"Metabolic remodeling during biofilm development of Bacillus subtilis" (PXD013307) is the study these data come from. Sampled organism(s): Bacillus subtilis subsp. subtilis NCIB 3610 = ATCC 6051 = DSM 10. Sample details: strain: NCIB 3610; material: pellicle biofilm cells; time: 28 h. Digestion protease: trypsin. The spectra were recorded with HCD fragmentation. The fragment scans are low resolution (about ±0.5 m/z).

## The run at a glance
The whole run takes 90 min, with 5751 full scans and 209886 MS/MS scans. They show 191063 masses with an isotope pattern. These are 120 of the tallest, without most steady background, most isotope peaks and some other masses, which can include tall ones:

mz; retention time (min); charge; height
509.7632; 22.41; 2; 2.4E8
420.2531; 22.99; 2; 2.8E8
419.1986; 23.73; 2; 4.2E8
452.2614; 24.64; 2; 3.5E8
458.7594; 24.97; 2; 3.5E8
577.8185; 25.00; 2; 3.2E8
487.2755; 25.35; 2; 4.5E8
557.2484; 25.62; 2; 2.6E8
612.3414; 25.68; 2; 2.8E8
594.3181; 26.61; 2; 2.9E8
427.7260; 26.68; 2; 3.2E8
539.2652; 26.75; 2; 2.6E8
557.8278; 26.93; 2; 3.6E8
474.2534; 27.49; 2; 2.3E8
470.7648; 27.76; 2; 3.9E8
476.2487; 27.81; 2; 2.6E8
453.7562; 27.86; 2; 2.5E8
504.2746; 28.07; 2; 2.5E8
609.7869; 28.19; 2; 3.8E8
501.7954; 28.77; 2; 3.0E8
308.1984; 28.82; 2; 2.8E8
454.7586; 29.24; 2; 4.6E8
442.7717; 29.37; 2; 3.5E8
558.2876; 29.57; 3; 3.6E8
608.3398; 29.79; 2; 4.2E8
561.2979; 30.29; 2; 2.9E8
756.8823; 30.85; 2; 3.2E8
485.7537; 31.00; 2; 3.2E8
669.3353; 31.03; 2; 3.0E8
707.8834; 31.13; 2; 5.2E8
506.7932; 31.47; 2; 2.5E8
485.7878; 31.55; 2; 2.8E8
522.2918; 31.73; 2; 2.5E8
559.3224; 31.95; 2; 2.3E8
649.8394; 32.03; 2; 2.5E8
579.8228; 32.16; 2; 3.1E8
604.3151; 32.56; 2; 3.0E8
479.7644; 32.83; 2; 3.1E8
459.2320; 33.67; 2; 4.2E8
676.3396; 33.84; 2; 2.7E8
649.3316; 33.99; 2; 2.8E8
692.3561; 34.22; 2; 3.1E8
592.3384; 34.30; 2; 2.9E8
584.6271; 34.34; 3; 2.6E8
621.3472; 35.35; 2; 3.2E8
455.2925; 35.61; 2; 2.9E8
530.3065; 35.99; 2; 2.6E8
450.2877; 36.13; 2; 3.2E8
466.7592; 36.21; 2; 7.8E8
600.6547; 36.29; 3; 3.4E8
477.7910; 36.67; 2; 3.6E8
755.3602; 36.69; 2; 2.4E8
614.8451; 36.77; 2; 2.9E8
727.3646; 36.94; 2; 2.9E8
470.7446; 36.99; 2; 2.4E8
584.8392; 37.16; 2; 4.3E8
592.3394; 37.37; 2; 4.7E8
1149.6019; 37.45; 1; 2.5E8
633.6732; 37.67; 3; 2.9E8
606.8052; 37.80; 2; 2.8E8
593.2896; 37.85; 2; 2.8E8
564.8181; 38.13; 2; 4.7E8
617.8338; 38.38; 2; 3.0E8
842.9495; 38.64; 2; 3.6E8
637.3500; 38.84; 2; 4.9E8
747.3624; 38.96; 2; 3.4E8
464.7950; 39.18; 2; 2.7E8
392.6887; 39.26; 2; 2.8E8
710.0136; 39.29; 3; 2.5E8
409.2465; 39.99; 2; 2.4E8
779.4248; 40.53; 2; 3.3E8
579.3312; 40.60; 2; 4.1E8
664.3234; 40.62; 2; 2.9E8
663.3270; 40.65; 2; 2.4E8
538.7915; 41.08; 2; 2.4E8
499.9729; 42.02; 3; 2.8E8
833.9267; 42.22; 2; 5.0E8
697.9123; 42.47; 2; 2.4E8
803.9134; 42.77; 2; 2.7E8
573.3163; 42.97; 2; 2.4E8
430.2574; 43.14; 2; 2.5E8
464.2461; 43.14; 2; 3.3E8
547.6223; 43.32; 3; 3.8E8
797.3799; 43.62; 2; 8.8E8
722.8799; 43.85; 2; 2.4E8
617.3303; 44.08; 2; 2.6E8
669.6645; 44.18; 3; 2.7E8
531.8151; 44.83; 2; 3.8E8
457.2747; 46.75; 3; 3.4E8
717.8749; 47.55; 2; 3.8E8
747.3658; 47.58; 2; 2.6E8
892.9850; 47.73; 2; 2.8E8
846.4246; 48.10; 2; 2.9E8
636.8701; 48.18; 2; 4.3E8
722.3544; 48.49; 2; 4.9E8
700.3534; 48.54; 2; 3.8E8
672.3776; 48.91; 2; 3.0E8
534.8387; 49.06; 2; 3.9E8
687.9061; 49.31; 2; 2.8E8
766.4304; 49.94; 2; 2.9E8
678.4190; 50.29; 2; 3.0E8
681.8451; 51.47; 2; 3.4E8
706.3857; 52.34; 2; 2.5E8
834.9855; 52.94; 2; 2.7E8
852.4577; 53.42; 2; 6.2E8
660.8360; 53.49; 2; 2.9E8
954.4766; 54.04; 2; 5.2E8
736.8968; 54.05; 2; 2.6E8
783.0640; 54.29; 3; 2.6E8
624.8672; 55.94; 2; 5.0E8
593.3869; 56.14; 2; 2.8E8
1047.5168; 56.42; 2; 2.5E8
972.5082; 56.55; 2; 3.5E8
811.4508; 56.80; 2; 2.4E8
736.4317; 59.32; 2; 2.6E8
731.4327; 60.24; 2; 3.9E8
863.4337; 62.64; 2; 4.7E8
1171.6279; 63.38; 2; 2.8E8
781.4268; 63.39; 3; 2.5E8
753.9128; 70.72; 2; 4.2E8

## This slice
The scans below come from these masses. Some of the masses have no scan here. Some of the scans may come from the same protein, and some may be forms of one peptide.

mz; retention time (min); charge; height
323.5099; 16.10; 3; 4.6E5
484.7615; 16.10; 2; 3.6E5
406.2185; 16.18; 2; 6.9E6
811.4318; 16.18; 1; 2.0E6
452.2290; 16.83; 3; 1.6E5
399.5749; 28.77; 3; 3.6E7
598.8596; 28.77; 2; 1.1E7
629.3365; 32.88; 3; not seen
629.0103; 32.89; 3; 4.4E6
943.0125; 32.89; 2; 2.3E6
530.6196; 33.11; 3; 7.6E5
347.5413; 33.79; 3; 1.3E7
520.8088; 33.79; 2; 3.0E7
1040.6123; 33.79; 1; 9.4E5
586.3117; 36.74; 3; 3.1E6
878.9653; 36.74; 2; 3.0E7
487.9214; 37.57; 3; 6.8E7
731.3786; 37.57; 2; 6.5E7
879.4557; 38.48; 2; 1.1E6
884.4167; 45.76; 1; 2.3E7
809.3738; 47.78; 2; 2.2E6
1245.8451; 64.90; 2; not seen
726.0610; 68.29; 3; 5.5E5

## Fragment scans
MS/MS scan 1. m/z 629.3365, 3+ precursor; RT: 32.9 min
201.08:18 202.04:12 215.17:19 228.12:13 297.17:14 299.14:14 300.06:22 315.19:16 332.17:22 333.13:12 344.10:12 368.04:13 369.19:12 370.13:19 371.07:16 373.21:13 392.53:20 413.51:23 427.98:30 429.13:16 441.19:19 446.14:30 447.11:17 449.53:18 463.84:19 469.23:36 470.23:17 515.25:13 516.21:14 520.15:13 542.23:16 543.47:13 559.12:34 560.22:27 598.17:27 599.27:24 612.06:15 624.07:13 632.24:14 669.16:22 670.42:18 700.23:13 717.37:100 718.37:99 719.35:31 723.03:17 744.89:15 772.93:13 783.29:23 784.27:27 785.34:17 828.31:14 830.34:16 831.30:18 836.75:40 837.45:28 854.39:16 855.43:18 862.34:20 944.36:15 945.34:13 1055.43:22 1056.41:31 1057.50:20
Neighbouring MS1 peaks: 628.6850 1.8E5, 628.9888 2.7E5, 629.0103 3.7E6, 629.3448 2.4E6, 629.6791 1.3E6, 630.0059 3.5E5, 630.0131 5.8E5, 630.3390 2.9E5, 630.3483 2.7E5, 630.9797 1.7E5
What each peak is:
332.17  y3 +GQK
831.30  y8
299.14  b3 +KGL
370.13  b4 +A
469.23  b5 +V
598.17  b6 +E
669.16  b7 +A
783.29  b8 +N
854.39  b9 +A
427.98  b9 2+
1055.43  b11 +SN
542.23  y5-H2O
700.23  y7-H2O or y14-H2O 2+
First choice: KGLAVEANASNISALN(deam)GQK
Confidence: 55%
Lower-ranked matches: KGLAVEANASNISALNGQ(deam)K [20%]; KGLAVEAN(deam)ASNISALNGQK [15%]
The fragments leave the site open.

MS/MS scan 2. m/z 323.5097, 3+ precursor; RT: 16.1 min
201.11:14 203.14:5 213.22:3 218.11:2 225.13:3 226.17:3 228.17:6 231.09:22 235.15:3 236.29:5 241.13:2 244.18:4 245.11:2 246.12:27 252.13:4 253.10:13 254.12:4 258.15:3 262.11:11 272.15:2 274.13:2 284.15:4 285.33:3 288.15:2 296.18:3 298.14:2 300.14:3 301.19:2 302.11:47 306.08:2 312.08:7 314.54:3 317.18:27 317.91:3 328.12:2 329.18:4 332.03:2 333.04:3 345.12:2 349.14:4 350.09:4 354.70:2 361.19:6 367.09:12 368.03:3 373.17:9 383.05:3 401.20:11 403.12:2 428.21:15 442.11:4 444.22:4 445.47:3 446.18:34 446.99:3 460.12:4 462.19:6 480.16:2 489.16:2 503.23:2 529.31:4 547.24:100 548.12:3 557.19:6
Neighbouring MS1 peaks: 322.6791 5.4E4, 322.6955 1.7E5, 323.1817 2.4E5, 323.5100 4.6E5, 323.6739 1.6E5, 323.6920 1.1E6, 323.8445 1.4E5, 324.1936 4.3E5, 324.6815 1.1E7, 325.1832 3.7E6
What each peak is:
262.11  y2 +DK
361.19  y3 +V
302.11  y5 2+ +IK
253.10  b2 +DH
367.09  b3 +N
480.16  b4 +I
368.03  b3 iso1
First choice: DHNIKVDK
Confidence: 95%
Lower-ranked matches: n/a

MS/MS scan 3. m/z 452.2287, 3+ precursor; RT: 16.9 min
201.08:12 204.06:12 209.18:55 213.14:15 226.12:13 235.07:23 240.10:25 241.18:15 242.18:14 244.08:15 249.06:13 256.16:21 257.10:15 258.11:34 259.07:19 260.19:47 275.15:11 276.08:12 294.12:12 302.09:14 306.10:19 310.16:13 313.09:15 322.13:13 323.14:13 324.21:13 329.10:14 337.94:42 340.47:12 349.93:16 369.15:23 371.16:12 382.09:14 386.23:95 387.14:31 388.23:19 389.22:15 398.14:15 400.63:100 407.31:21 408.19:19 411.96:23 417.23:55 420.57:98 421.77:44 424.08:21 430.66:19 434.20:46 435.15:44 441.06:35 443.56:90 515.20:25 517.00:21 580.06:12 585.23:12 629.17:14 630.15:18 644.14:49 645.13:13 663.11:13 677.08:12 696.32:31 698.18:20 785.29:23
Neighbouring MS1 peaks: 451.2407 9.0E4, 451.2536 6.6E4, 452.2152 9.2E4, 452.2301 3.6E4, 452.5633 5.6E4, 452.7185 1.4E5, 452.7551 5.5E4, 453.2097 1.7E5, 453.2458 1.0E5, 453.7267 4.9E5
What each peak is: no ion series assigned
First choice: no confident match

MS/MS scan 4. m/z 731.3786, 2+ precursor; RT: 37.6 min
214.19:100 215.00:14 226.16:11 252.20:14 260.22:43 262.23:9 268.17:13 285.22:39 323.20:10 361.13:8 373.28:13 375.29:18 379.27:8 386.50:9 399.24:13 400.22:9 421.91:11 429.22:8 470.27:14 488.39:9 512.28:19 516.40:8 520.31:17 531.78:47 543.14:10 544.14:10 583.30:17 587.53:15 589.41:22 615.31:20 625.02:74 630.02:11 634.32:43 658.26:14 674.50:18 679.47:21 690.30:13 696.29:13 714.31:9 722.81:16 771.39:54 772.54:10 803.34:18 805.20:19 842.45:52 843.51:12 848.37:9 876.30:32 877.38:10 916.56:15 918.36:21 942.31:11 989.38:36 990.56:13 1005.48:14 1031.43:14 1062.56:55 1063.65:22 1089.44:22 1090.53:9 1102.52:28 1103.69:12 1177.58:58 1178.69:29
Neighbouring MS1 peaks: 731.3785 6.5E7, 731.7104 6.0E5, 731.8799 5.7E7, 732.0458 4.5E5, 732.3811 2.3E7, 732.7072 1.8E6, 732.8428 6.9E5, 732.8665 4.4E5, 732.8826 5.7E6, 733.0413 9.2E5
What each peak is:
260.22  y2 +IK
373.28  y3 +L
520.31  y4 +F
634.32  y5 +N
771.39  y6 +H
386.50  y6 2+
842.45  y7 +A
421.91  y7 2+
1005.48  y8 +Y
1062.56  y9 +G
531.78  y9 2+
1177.58  y10 +D
589.41  y10 2+
625.02  y11 2+ +A
674.50  y12 2+ +V
214.19  b2 +NV
285.22  b3 +A
942.31  b9
1089.44  b10 +F
268.17  b3-NH3
429.22  a5
772.54  y6 iso1
843.51  y7 iso1
1063.65  y9 iso1
1090.53  b10 iso1
1178.69  y10 iso1
First choice: NVADGYAHNFLIK
Confidence: 99%
Lower-ranked matches: n/a

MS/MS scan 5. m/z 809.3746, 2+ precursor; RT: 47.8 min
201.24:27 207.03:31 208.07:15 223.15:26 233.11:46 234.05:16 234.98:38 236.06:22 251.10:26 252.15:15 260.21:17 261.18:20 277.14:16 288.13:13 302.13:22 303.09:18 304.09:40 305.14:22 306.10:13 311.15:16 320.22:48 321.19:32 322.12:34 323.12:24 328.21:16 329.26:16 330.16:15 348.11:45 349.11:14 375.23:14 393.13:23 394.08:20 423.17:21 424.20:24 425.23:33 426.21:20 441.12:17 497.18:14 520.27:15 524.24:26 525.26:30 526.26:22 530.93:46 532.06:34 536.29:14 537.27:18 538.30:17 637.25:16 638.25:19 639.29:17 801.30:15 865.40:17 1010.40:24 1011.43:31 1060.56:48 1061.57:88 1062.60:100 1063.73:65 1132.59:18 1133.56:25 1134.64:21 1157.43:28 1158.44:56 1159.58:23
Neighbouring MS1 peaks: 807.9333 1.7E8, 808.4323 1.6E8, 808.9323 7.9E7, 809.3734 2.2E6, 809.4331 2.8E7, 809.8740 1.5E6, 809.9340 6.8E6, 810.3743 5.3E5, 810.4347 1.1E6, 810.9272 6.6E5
What each peak is: no ion series assigned
First choice: no confident match

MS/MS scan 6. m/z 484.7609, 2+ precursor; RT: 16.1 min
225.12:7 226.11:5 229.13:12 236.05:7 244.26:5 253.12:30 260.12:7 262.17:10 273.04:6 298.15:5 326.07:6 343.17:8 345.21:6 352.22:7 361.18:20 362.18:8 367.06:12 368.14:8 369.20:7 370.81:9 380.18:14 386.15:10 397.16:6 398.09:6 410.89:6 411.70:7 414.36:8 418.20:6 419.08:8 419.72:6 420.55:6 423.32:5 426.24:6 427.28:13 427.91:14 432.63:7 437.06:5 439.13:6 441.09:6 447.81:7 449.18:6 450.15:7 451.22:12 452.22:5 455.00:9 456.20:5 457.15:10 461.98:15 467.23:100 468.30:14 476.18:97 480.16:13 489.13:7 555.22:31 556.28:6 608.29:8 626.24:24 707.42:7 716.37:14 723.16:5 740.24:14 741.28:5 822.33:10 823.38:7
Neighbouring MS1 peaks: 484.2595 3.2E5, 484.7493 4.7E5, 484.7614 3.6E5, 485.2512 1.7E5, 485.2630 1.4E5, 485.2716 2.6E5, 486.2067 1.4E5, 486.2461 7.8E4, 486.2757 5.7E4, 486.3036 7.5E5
Same neutral mass as scan 2, in a different charge state and at about the same time. Shared peaks include scan 2's b2, b3, b4, y2 and y3.
What each peak is:
262.17  y2 +DK
361.18  y3 +V
716.37  y6 +NIK
427.28  y7 2+ +H
253.12  b2 +DH
367.06  b3 +N
480.16  b4 +I
608.29  b5 +K
707.42  b6 +V
822.33  b7 +D
343.17  y3-H2O
225.12  a2
476.18  precursor-H2O 2+
First choice: DHNIKVDK
Confidence: 99%
Lower-ranked matches: n/a

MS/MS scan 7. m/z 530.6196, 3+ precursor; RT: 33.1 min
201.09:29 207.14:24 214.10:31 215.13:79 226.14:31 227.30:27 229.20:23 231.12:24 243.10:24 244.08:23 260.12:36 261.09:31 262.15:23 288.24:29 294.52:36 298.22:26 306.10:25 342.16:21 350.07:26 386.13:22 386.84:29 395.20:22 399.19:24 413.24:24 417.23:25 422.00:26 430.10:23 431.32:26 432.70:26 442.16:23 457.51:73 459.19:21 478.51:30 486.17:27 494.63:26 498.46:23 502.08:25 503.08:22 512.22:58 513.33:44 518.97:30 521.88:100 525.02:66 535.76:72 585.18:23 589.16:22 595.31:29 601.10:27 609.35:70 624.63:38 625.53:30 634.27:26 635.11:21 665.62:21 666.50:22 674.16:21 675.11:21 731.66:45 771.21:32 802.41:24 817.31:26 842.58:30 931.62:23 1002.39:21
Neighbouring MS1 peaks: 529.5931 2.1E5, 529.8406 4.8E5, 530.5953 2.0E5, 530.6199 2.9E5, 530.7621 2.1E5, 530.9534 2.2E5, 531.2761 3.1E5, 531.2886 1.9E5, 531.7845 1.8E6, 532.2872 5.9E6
Against scan 4, this peptide measures about 128.09 Da heavier. Recurring here: scan 4's y2, y5, y6, y7, y7 2+, y10 2+, y11 2+ and y12 2+. Shifted by that mass: that scan's b2 to 342.16 (b3 here), b3 to 413.24 (b4 here).
What each peak is:
260.12  y2 +IK
634.27  y5 +NFL
771.21  y6 +H
842.58  y7 +A
422.00  y7 2+
589.16  y10 2+ +DGY
624.63  y11 2+ +A
674.16  y12 2+ +V
731.66  y13 2+ +N
243.10  b2 +KN
342.16  b3 +V
413.24  b4 +A
207.14  b4 2+
585.18  b6 +DG
535.76  b10 2+
609.35  b11 2+ +F
395.20  b4-H2O
215.13  a2
First choice: KNVADGYAHNFLIK
Confidence: 99%
Lower-ranked matches: n/a

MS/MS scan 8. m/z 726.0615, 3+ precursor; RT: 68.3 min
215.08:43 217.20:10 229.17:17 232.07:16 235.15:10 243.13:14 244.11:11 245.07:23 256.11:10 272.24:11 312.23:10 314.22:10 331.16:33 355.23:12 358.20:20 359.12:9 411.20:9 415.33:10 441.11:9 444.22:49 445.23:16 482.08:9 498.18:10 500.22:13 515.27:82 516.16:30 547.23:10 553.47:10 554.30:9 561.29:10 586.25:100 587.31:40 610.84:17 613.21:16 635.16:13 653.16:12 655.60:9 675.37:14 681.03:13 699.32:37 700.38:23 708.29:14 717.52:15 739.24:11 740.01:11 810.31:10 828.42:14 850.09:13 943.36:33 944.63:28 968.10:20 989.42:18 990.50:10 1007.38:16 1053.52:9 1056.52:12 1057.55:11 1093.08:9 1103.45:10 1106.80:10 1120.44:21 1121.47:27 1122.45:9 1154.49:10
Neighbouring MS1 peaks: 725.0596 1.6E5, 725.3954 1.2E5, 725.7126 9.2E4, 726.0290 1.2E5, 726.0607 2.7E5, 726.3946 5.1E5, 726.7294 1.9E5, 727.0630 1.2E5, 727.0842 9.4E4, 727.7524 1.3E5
What each peak is:
232.07  y2 +GR
331.16  y3 +V
444.22  y4 +I
515.27  y5 +A
586.25  y6 +A
699.32  y7 +L
828.42  y8 +E
943.36  y9 +D
1056.52  y10 +L
243.13  b2 +EI
653.16  b6
1007.38  b10
1120.44  b11 +I
739.24  b14 2+ +LDE
441.11  b4-H2O
635.16  b6-H2O
989.42  b10-H2O
215.08  a2
498.18  b5-H2O or y5-NH3
445.23  y4 iso1
587.31  y6 iso1
990.50  b10-H2O iso1
First choice: EISEGHPVTGILDELAAIVGR
Confidence: 99%
Lower-ranked matches: n/a

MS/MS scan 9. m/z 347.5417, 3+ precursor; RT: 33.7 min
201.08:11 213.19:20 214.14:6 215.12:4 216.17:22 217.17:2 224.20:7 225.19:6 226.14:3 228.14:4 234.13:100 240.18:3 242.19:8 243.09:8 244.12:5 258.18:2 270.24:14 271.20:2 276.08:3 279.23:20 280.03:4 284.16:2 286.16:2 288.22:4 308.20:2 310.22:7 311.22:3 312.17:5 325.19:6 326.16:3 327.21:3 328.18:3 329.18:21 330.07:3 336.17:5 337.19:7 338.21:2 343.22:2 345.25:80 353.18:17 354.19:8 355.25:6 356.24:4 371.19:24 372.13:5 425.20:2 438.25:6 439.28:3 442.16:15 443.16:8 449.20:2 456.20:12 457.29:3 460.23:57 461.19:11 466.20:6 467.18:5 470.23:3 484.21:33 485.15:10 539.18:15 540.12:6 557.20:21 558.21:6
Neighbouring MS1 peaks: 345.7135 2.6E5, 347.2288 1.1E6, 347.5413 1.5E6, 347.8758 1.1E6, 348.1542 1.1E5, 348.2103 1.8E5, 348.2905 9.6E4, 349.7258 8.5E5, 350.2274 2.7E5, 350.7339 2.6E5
What each peak is:
288.22  y2 +IR
345.25  y3 +G
460.23  y4 +D
557.20  y5 +P
279.23  y5 2+
242.19  b2 +KL
371.19  b3 +E
484.21  b4 +L
243.09  b4 2+
353.18  b3-H2O
343.22  a3
234.13  b4-H2O 2+ or b4-NH3 2+
270.24  y5-H2O 2+ or y2-H2O
372.13  b3 iso1
461.19  y4 iso1
485.15  b4 iso1
558.21  y5 iso1
First choice: KLELPDGIR
Confidence: 99%
Lower-ranked matches: n/a

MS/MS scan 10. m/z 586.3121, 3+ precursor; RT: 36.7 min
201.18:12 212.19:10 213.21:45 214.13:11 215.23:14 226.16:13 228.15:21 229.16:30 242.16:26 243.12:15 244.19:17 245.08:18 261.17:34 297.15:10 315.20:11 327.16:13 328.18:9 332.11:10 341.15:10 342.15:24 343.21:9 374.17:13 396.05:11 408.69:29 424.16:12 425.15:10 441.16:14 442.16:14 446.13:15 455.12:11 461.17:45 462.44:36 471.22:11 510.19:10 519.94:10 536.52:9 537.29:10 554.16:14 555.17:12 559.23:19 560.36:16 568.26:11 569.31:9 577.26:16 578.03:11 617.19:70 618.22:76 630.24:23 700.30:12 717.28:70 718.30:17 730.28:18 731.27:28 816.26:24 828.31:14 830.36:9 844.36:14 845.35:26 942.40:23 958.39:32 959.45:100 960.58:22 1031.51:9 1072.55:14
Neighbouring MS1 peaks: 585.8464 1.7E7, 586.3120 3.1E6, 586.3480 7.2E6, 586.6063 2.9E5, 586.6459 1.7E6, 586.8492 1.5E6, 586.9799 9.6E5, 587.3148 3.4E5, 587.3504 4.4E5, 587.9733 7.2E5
What each peak is:
332.11  y3 +GQK
446.13  y4 +N
559.23  y5 +L
630.24  y6 +A
717.28  y7 +S
830.36  y8 +I
1031.51  y10 +SN
242.16  b3 +GLA
341.15  b4 +V
718.30  y7 iso1
First choice: GLAVEANASNISALNGQK
Confidence: 90%
Lower-ranked matches: n/a

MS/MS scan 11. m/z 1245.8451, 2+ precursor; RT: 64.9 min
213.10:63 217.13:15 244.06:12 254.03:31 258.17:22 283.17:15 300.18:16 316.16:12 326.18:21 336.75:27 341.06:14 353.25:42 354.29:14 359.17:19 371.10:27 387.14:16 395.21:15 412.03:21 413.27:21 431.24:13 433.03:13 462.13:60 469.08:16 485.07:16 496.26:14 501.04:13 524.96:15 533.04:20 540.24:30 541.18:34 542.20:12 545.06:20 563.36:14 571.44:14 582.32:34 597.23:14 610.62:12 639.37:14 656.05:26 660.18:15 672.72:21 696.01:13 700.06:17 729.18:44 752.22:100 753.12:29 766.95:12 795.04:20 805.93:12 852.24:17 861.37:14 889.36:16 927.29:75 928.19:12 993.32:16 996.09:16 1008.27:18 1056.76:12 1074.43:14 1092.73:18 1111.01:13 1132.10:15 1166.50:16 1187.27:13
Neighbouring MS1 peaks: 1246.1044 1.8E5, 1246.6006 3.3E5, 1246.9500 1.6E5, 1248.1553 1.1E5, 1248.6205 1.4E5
What each peak is: no ion series assigned
First choice: no confident match

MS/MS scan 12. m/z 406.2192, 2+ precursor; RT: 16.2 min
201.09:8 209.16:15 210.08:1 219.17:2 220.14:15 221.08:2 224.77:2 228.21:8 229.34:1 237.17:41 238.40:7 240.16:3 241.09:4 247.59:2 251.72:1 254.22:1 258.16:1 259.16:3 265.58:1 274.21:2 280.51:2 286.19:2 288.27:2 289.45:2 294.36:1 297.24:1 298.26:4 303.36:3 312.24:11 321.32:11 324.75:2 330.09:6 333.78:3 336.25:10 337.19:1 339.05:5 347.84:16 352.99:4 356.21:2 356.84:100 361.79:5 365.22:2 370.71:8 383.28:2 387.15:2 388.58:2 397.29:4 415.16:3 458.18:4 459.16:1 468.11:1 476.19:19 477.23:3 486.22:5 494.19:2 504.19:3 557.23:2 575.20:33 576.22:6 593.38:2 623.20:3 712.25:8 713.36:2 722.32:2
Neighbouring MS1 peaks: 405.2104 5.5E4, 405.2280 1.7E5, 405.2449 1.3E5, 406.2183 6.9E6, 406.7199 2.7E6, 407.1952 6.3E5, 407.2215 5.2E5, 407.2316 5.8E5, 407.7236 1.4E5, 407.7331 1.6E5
What each peak is:
476.19  y4
575.20  y5 +V
712.25  y6 +H
356.84  y6 2+
237.17  b2 +VH
336.25  b3 +V
593.38  b5 +KE
201.09  y2-H2O
330.09  y3-H2O
458.18  y4-H2O
557.23  y5-H2O
220.14  b2-NH3
209.16  a2
347.84  y3 or y6-H2O 2+
477.23  y4 iso1
713.36  y6 iso1
First choice: VHVKEEA
Confidence: 99%
Lower-ranked matches: n/a

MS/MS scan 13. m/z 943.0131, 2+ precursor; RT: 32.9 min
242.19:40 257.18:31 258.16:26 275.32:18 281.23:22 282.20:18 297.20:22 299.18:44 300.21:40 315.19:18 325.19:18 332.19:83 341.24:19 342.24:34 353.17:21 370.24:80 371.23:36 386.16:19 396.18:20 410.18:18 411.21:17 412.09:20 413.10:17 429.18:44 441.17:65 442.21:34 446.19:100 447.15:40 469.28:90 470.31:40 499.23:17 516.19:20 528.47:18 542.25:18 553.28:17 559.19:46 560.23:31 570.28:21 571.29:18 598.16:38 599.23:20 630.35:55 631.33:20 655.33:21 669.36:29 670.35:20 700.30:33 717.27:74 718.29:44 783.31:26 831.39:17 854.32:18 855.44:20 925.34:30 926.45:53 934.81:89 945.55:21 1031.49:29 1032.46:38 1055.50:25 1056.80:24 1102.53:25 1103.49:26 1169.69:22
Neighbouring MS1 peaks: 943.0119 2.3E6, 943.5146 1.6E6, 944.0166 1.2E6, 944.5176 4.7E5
Compared with scan 10, this peptide measures about 128.10 Da heavier. The peaks in common include that scan's y3, y4, y5, y6, y7 and y10. Moved by the same mass: scan 10's b3 to 370.24 (b4 here), b4 to 469.28 (b5 here).
What each peak is:
332.19  y3 +GQK
446.19  y4 +N
559.19  y5 +L
630.35  y6 +A
717.27  y7 +S
1031.49  y10 +SNI
516.19  y10 2+
1102.53  y11 +A
299.18  b3 +KGL
370.24  b4 +A
469.28  b5 +V
669.36  b7 +EA
783.31  b8 +N
854.32  b9 +A
1055.50  b11 +SN
528.47  b11 2+
257.18  y2-H2O
315.19  y3-NH3
542.25  y5-NH3
281.23  b3-H2O
353.17  b4-NH3
342.24  a4
570.28  a6
447.15  y4 iso1
631.33  y6 iso1
718.29  y7 iso1
First choice: KGLAVEANASNISALNGQK
Confidence: 99%
Lower-ranked matches: n/a

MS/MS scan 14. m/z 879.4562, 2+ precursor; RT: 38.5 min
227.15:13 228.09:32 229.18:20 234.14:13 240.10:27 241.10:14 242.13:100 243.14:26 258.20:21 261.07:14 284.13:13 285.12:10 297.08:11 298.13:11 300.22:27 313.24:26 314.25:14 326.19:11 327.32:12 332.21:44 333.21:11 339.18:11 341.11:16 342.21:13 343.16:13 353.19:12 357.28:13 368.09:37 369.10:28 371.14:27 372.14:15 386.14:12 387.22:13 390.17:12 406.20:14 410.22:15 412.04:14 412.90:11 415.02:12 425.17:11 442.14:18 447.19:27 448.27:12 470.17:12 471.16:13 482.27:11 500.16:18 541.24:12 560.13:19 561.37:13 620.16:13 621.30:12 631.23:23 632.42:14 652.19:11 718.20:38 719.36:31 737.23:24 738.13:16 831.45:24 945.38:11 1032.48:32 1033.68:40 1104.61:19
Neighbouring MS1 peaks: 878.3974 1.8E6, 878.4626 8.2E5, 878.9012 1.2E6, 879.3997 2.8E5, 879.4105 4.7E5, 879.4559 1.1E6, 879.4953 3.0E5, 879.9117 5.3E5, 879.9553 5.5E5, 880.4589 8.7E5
Compared with scan 10, this peptide measures about 0.98 Da heavier. Shared peaks include that scan's b3, b4 and y3.
What each peak is:
332.21  y3 +GQK
447.19  y4 +N(deam)
560.13  y5 +L
631.23  y6 +A
718.20  y7 +S
831.45  y8 +I
945.38  y9 +N
1032.48  y10 +S
242.13  b3 +GLA
341.11  b4 +V
470.17  b5 +E
541.24  b6 +A
313.24  a4
442.14  a5
First choice: GLAVEANASNISALN(deam)GQK
Confidence: 95%
Lower-ranked matches: n/a

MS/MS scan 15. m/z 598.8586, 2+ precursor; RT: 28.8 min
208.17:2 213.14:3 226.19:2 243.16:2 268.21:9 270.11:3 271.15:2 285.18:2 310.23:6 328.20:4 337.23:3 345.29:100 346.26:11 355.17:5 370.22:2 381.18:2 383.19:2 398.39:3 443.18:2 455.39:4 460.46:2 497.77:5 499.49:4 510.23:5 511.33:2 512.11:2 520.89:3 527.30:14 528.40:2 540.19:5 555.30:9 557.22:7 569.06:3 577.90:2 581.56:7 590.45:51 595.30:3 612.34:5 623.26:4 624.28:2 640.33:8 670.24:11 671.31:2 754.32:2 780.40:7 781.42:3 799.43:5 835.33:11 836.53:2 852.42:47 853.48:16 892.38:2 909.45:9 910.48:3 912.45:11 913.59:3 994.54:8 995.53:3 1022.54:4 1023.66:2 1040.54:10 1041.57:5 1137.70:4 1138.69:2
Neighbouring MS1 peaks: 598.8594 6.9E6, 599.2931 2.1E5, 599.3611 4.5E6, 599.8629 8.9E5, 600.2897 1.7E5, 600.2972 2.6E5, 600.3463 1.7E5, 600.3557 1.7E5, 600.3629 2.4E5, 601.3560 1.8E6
Against scan 9, this peptide measures about 156.10 Da heavier. Recurring here: that scan's y3 and y5. Moved by the same mass: scan 9's b3 to 527.30 (b4 here), b4 to 640.33 (b5 here).
What each peak is:
345.29  y3 +GIR
557.22  y5 +PD
670.24  y6 +L
799.43  y7 +E
912.45  y8 +L
1040.54  y9 +K
520.89  y9 2+
285.18  b2 +RK
527.30  b4 +LE
640.33  b5 +L
852.42  b7 +PD
909.45  b8 +G
328.20  y3-NH3
443.18  y4-NH3
540.19  y5-NH3
268.21  b2-NH3
381.18  b3-NH3
510.23  b4-NH3
623.26  b5-NH3
835.33  b7-NH3
892.38  b8-NH3
370.22  a3
612.34  a5
994.54  a9
511.33  b4-NH3 iso1
528.40  b4 iso1
624.28  b5-NH3 iso1
671.31  y6 iso1
836.53  b7-NH3 iso1
853.48  b7 iso1
910.48  b8 iso1
913.59  y8 iso1
1041.57  y9 iso1
First choice: RKLELPDGIR
Confidence: 99%
Lower-ranked matches: n/a

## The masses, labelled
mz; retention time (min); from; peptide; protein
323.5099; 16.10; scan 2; DHNIKVDK; rplI
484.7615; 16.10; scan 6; DHNIKVDK; rplI
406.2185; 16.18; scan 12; VHVKEEA; rplI
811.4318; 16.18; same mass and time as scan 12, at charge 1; VHVKEEA; rplI
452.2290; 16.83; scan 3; unlabelled; -
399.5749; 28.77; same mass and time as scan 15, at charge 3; RKLELPDGIR; rplI
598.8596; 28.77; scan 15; RKLELPDGIR; rplI
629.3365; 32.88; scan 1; KGLAVEANASNISALN(deam)GQK (site uncertain); rplI
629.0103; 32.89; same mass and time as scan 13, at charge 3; KGLAVEANASNISALNGQK; rplI
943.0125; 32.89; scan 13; KGLAVEANASNISALNGQK; rplI
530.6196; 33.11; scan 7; KNVADGYAHNFLIK; rplI
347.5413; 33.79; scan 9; KLELPDGIR; rplI
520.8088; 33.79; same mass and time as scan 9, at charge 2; KLELPDGIR; rplI
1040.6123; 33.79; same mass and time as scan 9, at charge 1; KLELPDGIR; rplI
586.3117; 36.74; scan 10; GLAVEANASNISALNGQK; rplI
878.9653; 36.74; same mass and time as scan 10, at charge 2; GLAVEANASNISALNGQK; rplI
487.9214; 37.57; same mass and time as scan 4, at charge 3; NVADGYAHNFLIK; rplI
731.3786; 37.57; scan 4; NVADGYAHNFLIK; rplI
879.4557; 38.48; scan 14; GLAVEANASNISALN(deam)GQK; rplI
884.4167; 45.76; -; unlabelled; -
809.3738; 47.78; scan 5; unlabelled; -
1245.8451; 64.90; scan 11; unlabelled; -
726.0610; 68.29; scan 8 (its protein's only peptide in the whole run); EISEGHPVTGILDELAAIVGR; ylaJ (rests on one peptide)

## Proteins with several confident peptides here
- Scans 1, 2, 4, 6, 7, 9, 10, 12, 13, 14 and 15: 8 peptides of Large ribosomal subunit protein bL9 (rplI, P37437). These scans cover residues 19-51, 105-122 and 143-149 of its 149 residues.